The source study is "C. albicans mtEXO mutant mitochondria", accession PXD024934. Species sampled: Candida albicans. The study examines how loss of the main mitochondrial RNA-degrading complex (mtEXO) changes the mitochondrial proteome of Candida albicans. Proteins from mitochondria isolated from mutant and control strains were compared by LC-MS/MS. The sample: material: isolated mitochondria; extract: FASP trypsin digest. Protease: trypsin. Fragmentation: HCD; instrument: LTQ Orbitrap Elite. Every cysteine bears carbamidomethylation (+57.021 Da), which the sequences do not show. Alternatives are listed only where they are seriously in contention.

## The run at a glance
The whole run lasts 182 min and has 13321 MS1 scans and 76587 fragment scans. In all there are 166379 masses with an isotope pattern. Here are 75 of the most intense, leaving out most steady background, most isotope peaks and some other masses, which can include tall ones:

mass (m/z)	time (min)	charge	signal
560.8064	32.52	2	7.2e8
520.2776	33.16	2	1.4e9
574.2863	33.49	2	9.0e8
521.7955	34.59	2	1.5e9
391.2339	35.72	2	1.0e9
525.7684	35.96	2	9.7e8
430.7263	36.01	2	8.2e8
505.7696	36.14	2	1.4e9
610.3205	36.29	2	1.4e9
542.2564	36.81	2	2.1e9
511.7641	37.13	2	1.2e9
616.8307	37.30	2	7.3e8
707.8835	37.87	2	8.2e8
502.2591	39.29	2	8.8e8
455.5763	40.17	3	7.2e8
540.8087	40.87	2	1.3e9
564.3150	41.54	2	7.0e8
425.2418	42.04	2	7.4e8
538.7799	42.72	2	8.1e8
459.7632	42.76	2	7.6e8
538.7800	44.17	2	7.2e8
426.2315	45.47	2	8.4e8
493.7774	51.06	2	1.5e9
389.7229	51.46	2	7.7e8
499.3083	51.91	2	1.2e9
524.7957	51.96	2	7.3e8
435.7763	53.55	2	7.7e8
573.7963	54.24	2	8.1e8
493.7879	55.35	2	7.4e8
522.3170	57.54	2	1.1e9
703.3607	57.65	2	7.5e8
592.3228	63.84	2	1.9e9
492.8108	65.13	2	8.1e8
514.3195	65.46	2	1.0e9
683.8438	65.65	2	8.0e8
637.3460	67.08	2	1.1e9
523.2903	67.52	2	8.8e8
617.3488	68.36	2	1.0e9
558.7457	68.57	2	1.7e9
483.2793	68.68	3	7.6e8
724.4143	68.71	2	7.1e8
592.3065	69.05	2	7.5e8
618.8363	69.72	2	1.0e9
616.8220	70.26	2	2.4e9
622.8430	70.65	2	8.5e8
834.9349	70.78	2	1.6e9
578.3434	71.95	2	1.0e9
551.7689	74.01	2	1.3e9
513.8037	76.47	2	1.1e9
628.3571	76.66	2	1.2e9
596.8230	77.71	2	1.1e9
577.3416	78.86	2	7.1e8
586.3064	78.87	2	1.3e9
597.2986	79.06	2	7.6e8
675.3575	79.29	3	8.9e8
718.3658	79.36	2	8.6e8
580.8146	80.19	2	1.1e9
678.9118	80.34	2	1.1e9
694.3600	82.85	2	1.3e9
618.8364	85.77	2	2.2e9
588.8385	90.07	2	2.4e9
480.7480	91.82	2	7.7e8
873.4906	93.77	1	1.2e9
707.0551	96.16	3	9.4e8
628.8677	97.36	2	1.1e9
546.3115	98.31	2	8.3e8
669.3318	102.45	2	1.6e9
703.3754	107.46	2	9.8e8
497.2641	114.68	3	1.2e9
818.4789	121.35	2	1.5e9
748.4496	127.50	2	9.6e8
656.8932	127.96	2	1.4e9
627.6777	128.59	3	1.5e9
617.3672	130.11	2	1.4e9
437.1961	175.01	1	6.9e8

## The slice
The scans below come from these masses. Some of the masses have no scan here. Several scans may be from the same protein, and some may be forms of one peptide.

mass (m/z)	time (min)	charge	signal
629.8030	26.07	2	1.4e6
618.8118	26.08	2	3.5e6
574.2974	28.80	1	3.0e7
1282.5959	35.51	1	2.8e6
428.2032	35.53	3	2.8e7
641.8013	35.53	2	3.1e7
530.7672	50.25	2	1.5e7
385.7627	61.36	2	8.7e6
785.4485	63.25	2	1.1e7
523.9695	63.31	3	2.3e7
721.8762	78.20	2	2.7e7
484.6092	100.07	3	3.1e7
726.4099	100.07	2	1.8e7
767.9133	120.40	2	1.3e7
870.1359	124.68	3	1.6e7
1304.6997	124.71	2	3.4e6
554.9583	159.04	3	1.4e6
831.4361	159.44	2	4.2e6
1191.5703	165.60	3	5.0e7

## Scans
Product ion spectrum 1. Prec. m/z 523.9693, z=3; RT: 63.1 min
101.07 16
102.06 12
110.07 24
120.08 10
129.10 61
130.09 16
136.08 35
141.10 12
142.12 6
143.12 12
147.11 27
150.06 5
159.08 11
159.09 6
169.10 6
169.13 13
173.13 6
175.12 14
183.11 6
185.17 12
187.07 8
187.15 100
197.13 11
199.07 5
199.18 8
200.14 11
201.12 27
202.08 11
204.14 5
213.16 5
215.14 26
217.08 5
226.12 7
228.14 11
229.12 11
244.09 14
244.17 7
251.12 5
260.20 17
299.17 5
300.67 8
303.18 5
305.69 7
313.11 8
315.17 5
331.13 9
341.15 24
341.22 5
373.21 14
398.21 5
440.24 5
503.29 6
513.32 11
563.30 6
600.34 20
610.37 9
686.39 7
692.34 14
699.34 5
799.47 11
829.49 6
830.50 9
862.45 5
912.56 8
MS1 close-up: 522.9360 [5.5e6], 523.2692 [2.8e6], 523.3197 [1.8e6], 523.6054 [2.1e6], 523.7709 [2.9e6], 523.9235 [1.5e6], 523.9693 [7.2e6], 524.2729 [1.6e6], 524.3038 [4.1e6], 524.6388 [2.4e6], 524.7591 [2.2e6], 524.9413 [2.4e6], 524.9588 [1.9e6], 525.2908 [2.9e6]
Peak assignments: 102.06 -> imm E; 129.10 -> y1-H2O; 130.09 -> y1-NH3; 147.11 -> y1; 187.15 -> a2; 197.13 -> b2-H2O; 215.14 -> b2; 299.17 -> INA internal; 313.11 -> ESN-H2O internal; 315.17 -> SNI internal; 331.13 -> ESN internal; 373.21 -> y3; 686.39 -> y6; 799.47 -> y7; 912.56 -> y8
First choice: TIESNIIINAKPEK (firm, 99%)

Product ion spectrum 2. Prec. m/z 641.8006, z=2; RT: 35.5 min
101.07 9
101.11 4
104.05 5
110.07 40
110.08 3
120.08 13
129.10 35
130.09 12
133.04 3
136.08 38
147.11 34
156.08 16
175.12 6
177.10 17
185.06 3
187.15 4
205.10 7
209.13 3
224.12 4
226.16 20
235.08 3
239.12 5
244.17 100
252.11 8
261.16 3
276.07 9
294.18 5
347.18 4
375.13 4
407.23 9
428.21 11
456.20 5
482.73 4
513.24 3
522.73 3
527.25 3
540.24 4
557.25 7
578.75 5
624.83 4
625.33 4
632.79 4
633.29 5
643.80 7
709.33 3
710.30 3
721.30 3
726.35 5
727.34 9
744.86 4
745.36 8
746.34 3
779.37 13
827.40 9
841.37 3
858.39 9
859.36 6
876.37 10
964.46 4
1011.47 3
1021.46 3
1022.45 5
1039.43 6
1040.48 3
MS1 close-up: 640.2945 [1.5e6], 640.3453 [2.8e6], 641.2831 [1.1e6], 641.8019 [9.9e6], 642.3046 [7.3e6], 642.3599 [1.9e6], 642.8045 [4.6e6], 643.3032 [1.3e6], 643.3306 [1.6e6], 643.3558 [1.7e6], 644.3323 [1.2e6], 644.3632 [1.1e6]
Peak assignments: 101.11 -> imm K; 104.05 -> imm M; 110.07 -> imm H; 120.08 -> imm F; 129.10 -> y1-H2O; 130.09 -> y1-NH3; 136.08 -> imm Y; 147.11 -> y1; 177.10 -> a2; 205.10 -> b2; 224.12 -> NH-CO internal; 226.16 -> y2-H2O; 239.12 -> HT internal; 244.17 -> y2; 252.11 -> NH internal; 407.23 -> y3; 428.21 -> a4; 456.20 -> b4; 482.73 -> y8^2; 557.25 -> b5; 632.79 -> precursor-H2O^2; 633.29 -> precursor-NH3^2; 709.33 -> y6-NH3; 726.35 -> y6; 827.40 -> y7; 876.37 -> b8; 964.46 -> y8; 1039.43 -> b9
First choice: GFNHTSTMYPK (firm, 99%)

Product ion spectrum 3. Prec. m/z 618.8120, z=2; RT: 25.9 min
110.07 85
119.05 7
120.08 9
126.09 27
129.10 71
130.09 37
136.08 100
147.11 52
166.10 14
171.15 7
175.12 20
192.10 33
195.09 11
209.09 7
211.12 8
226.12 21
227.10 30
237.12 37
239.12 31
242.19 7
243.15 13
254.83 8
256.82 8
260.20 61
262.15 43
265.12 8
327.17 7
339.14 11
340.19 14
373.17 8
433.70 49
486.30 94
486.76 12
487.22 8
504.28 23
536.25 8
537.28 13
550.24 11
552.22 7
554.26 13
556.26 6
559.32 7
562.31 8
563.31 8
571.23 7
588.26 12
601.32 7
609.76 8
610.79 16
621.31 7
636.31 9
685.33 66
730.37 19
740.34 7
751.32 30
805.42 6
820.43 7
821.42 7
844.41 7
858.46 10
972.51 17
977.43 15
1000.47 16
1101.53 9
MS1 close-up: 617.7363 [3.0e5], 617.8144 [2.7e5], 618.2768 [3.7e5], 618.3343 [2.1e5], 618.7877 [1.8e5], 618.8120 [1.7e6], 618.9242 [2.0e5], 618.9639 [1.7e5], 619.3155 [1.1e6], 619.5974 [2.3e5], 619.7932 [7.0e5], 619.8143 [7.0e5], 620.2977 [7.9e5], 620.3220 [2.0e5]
Peak assignments: 129.10 -> y1-H2O; 130.09 -> y1-NH3; 136.08 -> imm Y; 147.11 -> y1; 237.12 -> a2; 242.19 -> y2-H2O; 260.20 -> y2; 265.12 -> b2; 340.19 -> PEL internal; 373.17 -> KED internal; 486.30 -> y4; 486.76 -> y8^2; 487.22 -> NKED internal; 537.28 -> y9^2; 601.32 -> y5; 636.31 -> b5; 730.37 -> y6; 751.32 -> b6; 858.46 -> y7; 972.51 -> y8; 977.43 -> b8
First choice: YTNKEDPELK (firm, 99%)

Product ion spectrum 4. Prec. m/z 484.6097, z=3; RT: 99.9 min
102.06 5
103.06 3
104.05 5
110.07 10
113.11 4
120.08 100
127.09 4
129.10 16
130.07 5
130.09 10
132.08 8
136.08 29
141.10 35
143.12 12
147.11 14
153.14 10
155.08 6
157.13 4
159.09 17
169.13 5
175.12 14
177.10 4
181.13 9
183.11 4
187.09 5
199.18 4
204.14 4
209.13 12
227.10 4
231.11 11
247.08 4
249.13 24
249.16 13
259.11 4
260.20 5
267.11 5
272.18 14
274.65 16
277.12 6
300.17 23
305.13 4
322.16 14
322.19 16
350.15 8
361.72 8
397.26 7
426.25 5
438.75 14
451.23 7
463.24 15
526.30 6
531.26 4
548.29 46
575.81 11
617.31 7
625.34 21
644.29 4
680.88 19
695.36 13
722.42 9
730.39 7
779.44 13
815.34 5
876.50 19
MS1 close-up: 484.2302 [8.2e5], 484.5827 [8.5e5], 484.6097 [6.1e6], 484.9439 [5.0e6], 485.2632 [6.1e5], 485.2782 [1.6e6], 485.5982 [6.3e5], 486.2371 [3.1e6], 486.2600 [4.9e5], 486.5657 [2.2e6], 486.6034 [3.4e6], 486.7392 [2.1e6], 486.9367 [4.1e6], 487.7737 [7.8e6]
Peak assignments: 102.06 -> imm E; 110.07 -> imm H; 129.10 -> y1-H2O; 130.09 -> y1-NH3; 136.08 -> imm Y; 147.11 -> y1; 159.09 -> imm W; 260.20 -> y2; 272.18 -> a2; 300.17 -> b2; 361.72 -> y6^2; 397.26 -> y3; 438.75 -> y8^2; 463.24 -> b3; 526.30 -> y4; 722.42 -> y6; 730.39 -> b6; 779.44 -> y7; 876.50 -> y8
First choice: IWYLPGPVEHIK (firm, 99%)

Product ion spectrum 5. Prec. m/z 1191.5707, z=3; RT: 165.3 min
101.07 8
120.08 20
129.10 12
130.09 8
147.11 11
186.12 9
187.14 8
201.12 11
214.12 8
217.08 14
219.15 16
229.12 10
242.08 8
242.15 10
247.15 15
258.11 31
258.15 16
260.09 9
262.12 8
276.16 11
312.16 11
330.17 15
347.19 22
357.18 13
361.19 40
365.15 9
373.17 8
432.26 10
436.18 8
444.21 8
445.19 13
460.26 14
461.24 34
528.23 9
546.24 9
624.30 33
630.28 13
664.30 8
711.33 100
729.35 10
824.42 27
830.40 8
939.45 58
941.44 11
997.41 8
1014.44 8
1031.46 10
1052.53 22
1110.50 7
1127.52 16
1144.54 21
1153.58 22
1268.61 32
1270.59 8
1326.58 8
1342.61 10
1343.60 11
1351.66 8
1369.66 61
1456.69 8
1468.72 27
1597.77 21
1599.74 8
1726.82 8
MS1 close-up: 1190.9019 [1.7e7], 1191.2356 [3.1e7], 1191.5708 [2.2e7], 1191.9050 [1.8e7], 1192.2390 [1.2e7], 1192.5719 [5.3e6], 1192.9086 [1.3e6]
Peak assignments: -
First choice: no peptide assigned
Some peaks fit a peptide that may have been co-isolated: VFNVNNNDNIDTIDSGLQEVTDTIDISYNAEK/3 at m/z 1190.90, with 147.11 -> y1; 247.15 -> b2; 276.16 -> y2; 347.19 -> y3; 361.19 -> b3; 460.26 -> b4; 624.30 -> y5; 711.33 -> y6; 939.45 -> y8; 1031.46 -> b9; 1052.53 -> y9; 1144.54 -> b10; 1153.58 -> y10; 1369.66 -> y12; 1468.72 -> y13

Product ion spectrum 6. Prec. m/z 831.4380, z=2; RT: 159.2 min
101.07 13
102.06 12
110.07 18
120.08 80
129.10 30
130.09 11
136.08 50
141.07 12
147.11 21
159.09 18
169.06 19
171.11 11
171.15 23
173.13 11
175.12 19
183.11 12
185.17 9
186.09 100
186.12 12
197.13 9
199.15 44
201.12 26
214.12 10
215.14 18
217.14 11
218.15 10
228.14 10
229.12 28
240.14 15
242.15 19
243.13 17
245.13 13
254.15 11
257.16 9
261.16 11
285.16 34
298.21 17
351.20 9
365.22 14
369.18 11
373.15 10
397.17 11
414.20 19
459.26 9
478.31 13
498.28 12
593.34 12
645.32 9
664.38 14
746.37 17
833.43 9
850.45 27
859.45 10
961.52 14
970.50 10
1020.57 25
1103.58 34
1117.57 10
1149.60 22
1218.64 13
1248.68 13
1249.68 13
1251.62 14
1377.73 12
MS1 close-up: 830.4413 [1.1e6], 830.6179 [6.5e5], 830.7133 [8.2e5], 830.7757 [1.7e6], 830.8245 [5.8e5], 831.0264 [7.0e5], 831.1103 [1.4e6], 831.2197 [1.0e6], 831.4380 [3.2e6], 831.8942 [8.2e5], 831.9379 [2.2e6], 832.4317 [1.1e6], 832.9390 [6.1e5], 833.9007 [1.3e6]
Peak assignments: 102.06 -> imm E; 120.08 -> imm F; 129.10 -> y1-H2O; 130.09 -> y1-NH3; 147.11 -> y1; 159.09 -> imm W; 169.06 -> b2-NH3; 171.11 -> GI internal; 186.09 -> b2; 186.12 -> NV-CO internal; 201.12 -> y2-NH3; 214.12 -> NV internal; 218.15 -> y2; 229.12 -> VE internal; 257.16 -> a3; 261.16 -> LF internal; 285.16 -> b3; 365.22 -> y3; 373.15 -> WAD internal; 397.17 -> b4-NH3; 414.20 -> b4; 478.31 -> y4; 593.34 -> y5; 664.38 -> y6; 833.43 -> y7-NH3; 850.45 -> y7; 1020.57 -> y9; 1149.60 -> y10; 1248.68 -> y11; 1249.68 -> y11+i; 1377.73 -> y12
First choice: ANVEVEGIWADLFAK (firm, 99%)

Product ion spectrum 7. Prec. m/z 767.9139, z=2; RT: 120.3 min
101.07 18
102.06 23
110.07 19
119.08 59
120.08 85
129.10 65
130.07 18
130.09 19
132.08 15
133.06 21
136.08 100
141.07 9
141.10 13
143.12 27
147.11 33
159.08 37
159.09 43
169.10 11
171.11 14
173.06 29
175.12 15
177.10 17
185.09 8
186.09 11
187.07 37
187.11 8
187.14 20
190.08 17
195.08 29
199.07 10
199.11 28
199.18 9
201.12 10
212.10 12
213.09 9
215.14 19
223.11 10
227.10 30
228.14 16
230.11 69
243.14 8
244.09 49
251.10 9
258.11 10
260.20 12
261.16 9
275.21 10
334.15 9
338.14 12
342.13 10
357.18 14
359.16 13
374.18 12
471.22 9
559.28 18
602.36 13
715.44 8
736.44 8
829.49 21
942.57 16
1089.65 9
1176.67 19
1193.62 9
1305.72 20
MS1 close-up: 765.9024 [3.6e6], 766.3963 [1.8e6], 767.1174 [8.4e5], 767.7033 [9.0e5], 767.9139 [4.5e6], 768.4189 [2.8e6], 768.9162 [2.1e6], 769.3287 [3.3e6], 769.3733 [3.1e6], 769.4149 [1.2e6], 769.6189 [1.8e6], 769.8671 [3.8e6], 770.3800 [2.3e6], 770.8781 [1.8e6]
Peak assignments: 101.07 -> imm Q; 102.06 -> imm E; 120.08 -> imm F; 129.10 -> y1-H2O; 130.09 -> y1-NH3; 147.11 -> y1; 212.10 -> b2-H2O; 213.09 -> b2-NH3; 230.11 -> b2; 260.20 -> y2; 342.13 -> b3-NH3; 357.18 -> LNE internal; 359.16 -> b3; 471.22 -> NLNE internal; 602.36 -> y5; 715.44 -> y6; 829.49 -> y7; 942.57 -> y8; 1089.65 -> y9; 1176.67 -> y10; 1305.72 -> y11
First choice: TQESFINLNEVLK (firm, 99%)

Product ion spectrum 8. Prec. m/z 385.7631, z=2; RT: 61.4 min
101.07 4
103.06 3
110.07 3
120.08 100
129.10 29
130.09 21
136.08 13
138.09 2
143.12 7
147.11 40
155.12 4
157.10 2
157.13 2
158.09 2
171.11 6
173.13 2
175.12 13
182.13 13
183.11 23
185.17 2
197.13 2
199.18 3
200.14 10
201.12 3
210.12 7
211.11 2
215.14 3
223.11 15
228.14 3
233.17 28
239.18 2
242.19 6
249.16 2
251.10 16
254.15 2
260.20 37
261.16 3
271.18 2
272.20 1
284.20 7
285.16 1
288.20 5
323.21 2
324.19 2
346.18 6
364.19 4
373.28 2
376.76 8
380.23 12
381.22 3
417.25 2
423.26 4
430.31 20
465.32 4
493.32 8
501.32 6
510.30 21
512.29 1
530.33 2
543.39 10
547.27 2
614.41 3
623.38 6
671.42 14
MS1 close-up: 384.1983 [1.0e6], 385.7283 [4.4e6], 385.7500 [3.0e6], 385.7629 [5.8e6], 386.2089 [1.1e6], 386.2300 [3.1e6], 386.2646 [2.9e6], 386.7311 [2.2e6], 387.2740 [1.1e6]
Peak assignments: 101.07 -> a1; 129.10 -> y1-H2O; 130.09 -> y1-NH3; 147.11 -> y1; 200.14 -> a2; 210.12 -> b2-H2O; 211.11 -> b2-NH3; 228.14 -> b2; 242.19 -> y2-H2O; 260.20 -> y2; 272.20 -> y5^2; 284.20 -> IGI internal; 323.21 -> b3-H2O; 324.19 -> b3-NH3; 373.28 -> y3; 376.76 -> precursor-H2O^2; 380.23 -> b4-H2O; 381.22 -> b4-NH3; 430.31 -> y4; 493.32 -> b5-H2O; 543.39 -> y5
First choice: QVIGILK (firm, 99%)

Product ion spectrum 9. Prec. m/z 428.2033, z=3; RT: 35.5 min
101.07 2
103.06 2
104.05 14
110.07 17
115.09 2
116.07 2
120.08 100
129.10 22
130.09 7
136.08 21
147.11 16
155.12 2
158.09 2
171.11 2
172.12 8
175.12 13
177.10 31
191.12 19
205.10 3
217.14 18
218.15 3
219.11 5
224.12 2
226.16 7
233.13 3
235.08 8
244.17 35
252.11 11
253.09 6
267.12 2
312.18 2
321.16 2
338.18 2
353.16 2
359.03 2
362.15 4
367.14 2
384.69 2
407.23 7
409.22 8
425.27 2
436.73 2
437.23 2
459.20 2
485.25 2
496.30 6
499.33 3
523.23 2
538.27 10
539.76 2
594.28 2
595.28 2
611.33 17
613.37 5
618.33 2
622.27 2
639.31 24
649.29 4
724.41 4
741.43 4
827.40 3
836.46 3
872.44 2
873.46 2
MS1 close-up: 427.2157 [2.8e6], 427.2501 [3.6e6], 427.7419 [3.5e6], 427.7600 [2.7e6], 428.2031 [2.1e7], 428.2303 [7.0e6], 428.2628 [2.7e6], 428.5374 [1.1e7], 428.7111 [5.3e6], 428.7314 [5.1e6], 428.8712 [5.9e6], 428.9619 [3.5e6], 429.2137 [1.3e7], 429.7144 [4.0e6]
Same neutral mass as scan 2, at another charge and at about the same time. The peaks in common include scan 2's b2, y1, y2, y3 and y7.
Peak assignments: 104.05 -> imm M; 110.07 -> imm H; 120.08 -> imm F; 129.10 -> y1-H2O; 130.09 -> y1-NH3; 136.08 -> imm Y; 147.11 -> y1; 177.10 -> a2; 205.10 -> b2; 224.12 -> NH-CO internal; 226.16 -> y2-H2O; 244.17 -> y2; 252.11 -> NH internal; 353.16 -> NHT internal; 407.23 -> y3; 538.27 -> y4; 539.76 -> y9^2; 827.40 -> y7
First choice: GFNHTSTMYPK (firm, 99%)

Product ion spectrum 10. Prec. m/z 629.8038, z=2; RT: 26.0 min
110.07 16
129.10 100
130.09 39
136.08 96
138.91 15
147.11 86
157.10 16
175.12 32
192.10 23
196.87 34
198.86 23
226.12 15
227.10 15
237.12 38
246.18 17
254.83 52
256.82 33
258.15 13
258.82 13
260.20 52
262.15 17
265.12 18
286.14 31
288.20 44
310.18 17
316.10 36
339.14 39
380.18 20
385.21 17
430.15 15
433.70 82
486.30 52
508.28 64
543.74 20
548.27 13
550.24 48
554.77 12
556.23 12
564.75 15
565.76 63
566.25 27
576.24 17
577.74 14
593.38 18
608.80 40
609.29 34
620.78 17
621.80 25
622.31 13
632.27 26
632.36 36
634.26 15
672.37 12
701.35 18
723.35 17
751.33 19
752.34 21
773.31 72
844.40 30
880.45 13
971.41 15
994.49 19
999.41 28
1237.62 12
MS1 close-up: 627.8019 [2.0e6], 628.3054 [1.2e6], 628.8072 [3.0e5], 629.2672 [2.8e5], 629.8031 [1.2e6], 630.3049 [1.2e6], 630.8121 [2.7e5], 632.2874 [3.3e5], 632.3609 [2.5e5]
Against scan 3, this peptide measures about 21.98 Da heavier. Shared peaks include that scan's b2, y1, y2 and y4. Shifted by that mass: that scan's b6 to 773.31, b8 to 999.41, y6 to 752.34, y7 to 880.45, y8 to 994.49.
Peak assignments: 129.10 -> y1-H2O; 130.09 -> y1-NH3; 136.08 -> imm Y; 147.11 -> y1; 237.12 -> a2; 260.20 -> y2; 265.12 -> b2; 486.30 -> y4; 548.27 -> y9^2; 752.34 -> y6; 773.31 -> b6; 880.45 -> y7; 971.41 -> a8; 994.49 -> y8; 999.41 -> b8
First choice: YTNKEDPELK, carrying a sodium ion in place of a proton (+21.982 Da) at an undetermined site (good, 90%)

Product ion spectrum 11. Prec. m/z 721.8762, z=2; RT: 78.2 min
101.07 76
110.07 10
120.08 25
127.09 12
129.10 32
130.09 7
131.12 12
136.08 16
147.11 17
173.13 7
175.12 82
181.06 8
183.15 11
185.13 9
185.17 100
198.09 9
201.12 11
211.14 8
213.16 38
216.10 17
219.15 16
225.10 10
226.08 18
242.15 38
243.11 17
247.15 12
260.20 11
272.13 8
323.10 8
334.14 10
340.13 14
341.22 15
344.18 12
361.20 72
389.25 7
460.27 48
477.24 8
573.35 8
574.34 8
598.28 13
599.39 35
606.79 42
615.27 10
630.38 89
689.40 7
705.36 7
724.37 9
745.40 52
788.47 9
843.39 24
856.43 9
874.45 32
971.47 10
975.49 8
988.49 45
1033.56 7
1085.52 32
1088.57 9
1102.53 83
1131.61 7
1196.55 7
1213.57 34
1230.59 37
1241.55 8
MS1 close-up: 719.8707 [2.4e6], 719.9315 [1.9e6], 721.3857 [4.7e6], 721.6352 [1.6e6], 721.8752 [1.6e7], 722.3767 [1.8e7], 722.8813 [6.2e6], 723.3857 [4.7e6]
Peak assignments: 101.07 -> imm Q; 175.12 -> y1; 185.17 -> a2; 213.16 -> b2; 242.15 -> LQ internal; 243.11 -> QN internal; 341.22 -> b3; 344.18 -> y2-NH3; 361.20 -> y2; 460.27 -> y3; 573.35 -> y4; 606.79 -> y10-H2O^2; 630.38 -> y5; 745.40 -> y6; 856.43 -> y7-H2O; 874.45 -> y7; 988.49 -> y8; 1102.53 -> y9; 1213.57 -> y10-NH3; 1230.59 -> y10
First choice: VLQNNEDGLVWR (firm, 99%)

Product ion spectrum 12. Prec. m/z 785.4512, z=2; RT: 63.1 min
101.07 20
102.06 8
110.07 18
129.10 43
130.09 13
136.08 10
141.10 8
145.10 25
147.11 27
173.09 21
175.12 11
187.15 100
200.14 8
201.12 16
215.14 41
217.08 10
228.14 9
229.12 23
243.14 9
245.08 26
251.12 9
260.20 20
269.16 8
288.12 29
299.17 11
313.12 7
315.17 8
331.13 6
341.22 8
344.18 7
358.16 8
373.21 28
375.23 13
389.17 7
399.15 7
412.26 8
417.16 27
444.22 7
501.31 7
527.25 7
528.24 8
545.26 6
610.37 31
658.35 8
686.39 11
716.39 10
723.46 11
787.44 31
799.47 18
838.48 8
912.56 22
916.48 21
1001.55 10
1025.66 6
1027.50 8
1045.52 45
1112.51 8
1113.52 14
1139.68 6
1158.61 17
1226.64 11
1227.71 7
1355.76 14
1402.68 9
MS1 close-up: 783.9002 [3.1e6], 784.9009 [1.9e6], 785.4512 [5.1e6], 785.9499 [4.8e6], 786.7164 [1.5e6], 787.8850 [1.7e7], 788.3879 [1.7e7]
The same neutral mass as scan 1, at another charge and at about the same time. The peaks in common include that scan's b2, y1, y3, y6, y7 and y8.
Peak assignments: 102.06 -> imm E; 129.10 -> y1-H2O; 130.09 -> y1-NH3; 147.11 -> y1; 187.15 -> a2; 215.14 -> b2; 299.17 -> INA internal; 313.12 -> ESN-H2O internal; 315.17 -> SNI internal; 331.13 -> ESN internal; 341.22 -> NII internal; 344.18 -> b3; 373.21 -> y3; 412.26 -> IINA internal; 444.22 -> IESN internal; 501.31 -> y4; 527.25 -> b5-H2O; 528.24 -> b5-NH3; 545.26 -> b5; 658.35 -> b6; 686.39 -> y6; 799.47 -> y7; 912.56 -> y8; 1139.68 -> y10; 1355.76 -> y12
First choice: TIESNIIINAKPEK (firm, 99%)

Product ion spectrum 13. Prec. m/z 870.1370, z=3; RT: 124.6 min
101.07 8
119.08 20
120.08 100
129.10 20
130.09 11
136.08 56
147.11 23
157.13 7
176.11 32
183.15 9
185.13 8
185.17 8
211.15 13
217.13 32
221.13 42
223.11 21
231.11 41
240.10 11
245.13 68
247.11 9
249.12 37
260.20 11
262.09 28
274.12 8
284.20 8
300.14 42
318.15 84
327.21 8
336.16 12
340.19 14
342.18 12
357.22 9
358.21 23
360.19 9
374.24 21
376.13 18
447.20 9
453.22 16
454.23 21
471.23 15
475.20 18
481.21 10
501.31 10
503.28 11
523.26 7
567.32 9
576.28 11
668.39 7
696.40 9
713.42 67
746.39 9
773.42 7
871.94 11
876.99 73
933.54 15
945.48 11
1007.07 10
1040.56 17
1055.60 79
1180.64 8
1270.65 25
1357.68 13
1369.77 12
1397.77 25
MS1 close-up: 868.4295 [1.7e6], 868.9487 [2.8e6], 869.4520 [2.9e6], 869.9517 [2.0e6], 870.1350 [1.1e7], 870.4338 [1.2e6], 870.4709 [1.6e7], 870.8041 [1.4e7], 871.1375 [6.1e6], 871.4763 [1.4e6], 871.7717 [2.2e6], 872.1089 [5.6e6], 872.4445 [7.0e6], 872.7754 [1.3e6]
Peak assignments: 120.08 -> imm F; 129.10 -> y1-H2O; 130.09 -> y1-NH3; 136.08 -> imm Y; 147.11 -> y1; 183.15 -> IP-CO internal; 211.15 -> IP internal; 217.13 -> PF-CO internal; 221.13 -> a2; 231.11 -> b2-H2O; 245.13 -> PF internal; 249.12 -> b2; 260.20 -> y2; 318.15 -> b3-H2O; 336.16 -> b3; 340.19 -> PLE internal; 357.22 -> y6^2; 358.21 -> PFI internal; 374.24 -> y3; 454.23 -> PLEN internal; 481.21 -> b4-H2O; 503.28 -> y4; 567.32 -> PLENL internal; 668.39 -> PFIPGR internal; 696.40 -> y6-NH3; 713.42 -> y6; 876.99 -> y16^2; 933.54 -> y17^2; 1007.07 -> y18^2; 1055.60 -> y19^2; 1180.64 -> y21^2
First choice: FTSYPFIPGRPTPAYTVPLENLK (firm, 99%)

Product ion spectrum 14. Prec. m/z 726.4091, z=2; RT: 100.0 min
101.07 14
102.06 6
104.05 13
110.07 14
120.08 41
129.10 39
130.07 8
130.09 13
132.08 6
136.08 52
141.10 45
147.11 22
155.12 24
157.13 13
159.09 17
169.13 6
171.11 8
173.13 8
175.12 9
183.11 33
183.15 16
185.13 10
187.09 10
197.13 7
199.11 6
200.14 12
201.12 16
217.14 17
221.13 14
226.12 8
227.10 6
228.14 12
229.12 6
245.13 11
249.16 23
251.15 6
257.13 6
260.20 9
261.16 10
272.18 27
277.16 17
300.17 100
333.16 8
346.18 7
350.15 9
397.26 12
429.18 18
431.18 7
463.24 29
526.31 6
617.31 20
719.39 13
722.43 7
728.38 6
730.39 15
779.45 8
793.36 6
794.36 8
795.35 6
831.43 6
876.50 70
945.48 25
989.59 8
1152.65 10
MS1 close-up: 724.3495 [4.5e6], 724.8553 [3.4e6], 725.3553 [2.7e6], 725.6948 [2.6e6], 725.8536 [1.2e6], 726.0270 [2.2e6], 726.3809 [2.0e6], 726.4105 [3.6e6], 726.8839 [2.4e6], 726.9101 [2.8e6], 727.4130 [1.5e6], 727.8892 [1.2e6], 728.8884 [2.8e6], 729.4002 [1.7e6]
The same neutral mass as scan 4, in a different charge state and at about the same time. Shared peaks include scan 4's b6, y1, y2, y3, y4, y6, y7 and y8.
Peak assignments: 102.06 -> imm E; 110.07 -> imm H; 129.10 -> y1-H2O; 130.09 -> y1-NH3; 136.08 -> imm Y; 147.11 -> y1; 159.09 -> imm W; 169.13 -> PV-CO internal; 197.13 -> PV internal; 201.12 -> VE-CO internal; 229.12 -> VE internal; 249.16 -> YL-CO internal; 251.15 -> HI internal; 260.20 -> y2; 272.18 -> a2; 277.16 -> YL internal; 300.17 -> b2; 350.15 -> WY internal; 397.26 -> y3; 463.24 -> b3; 526.31 -> y4; 617.31 -> PGPVEH internal; 722.43 -> y6; 730.39 -> b6; 779.45 -> y7; 876.50 -> y8; 989.59 -> y9; 1152.65 -> y10
First choice: IWYLPGPVEHIK (firm, 99%)

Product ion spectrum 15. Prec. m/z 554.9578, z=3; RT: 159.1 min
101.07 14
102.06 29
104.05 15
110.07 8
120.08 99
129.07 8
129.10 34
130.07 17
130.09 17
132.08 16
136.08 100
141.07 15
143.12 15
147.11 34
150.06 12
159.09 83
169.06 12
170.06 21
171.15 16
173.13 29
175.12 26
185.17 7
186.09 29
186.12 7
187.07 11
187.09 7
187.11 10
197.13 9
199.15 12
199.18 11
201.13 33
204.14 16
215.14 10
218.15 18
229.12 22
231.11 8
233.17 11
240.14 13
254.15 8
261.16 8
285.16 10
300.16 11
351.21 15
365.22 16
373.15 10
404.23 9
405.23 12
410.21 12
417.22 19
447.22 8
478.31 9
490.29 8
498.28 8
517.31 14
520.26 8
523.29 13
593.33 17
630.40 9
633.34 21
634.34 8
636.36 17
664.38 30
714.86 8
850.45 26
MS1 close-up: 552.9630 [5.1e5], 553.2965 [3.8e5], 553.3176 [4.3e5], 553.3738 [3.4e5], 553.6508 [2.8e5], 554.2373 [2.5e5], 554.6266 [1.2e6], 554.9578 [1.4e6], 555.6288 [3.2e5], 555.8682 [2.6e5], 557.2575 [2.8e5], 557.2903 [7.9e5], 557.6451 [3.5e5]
Peak assignments: 102.06 -> imm E; 120.08 -> imm F; 129.10 -> y1-H2O; 130.09 -> y1-NH3; 147.11 -> y1; 159.09 -> imm W; 169.06 -> b2-NH3; 186.09 -> b2; 201.13 -> y2-NH3; 218.15 -> y2; 285.16 -> b3; 300.16 -> EGI internal; 365.22 -> y3; 373.15 -> WAD internal; 417.22 -> y7-NH3^2; 447.22 -> ADLF internal; 478.31 -> y4; 593.33 -> y5; 664.38 -> y6; 850.45 -> y7
First choice: ANVEVEGIWADLFAK with an M+1 precursor (firm, 99%)

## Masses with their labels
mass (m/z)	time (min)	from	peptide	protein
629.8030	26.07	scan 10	YTNKEDPELK plus a sodium ion in place of a proton (+21.982 Da), site not determined	SRPBCC domain-containing protein (A0A1D8PLT3)
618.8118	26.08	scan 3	YTNKEDPELK	SRPBCC domain-containing protein (A0A1D8PLT3)
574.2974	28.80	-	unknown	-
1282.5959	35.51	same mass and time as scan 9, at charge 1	GFNHTSTMYPK	SRPBCC domain-containing protein (A0A1D8PLT3)
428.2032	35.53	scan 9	GFNHTSTMYPK	SRPBCC domain-containing protein (A0A1D8PLT3)
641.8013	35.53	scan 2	GFNHTSTMYPK	SRPBCC domain-containing protein (A0A1D8PLT3)
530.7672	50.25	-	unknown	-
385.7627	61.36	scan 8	QVIGILK	Uncharacterized protein (A0A1D8PDG9)
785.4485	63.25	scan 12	TIESNIIINAKPEK	SRPBCC domain-containing protein (A0A1D8PLT3)
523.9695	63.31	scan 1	TIESNIIINAKPEK	SRPBCC domain-containing protein (A0A1D8PLT3)
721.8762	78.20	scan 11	VLQNNEDGLVWR	SRPBCC domain-containing protein (A0A1D8PLT3)
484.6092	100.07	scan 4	IWYLPGPVEHIK	Uncharacterized protein (A0A1D8PDG9)
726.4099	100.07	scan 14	IWYLPGPVEHIK	Uncharacterized protein (A0A1D8PDG9)
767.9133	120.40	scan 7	TQESFINLNEVLK	SRPBCC domain-containing protein (A0A1D8PLT3)
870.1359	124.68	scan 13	FTSYPFIPGRPTPAYTVPLENLK	Uncharacterized protein (A0A1D8PDG9)
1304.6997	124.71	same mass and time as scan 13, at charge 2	FTSYPFIPGRPTPAYTVPLENLK	Uncharacterized protein (A0A1D8PDG9)
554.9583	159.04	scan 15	ANVEVEGIWADLFAK with an M+1 precursor	RPP1A
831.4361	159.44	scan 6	ANVEVEGIWADLFAK	RPP1A
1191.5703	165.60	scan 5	unknown	-

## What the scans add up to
- Scans 1, 2, 3, 7, 9, 10, 11 and 12: 5 peptides of SRPBCC domain-containing protein (CAALFM_C403370CA, A0A1D8PLT3). These scans cover residues 3-16, 40-49, 62-84 and 134-146 of its 152 residues.
- Scans 4, 8, 13 and 14: 3 peptides of Uncharacterized protein (CAALFM_C105210CA, A0A1D8PDG9). These scans cover residues 110-116 and 212-246 of its 385 residues.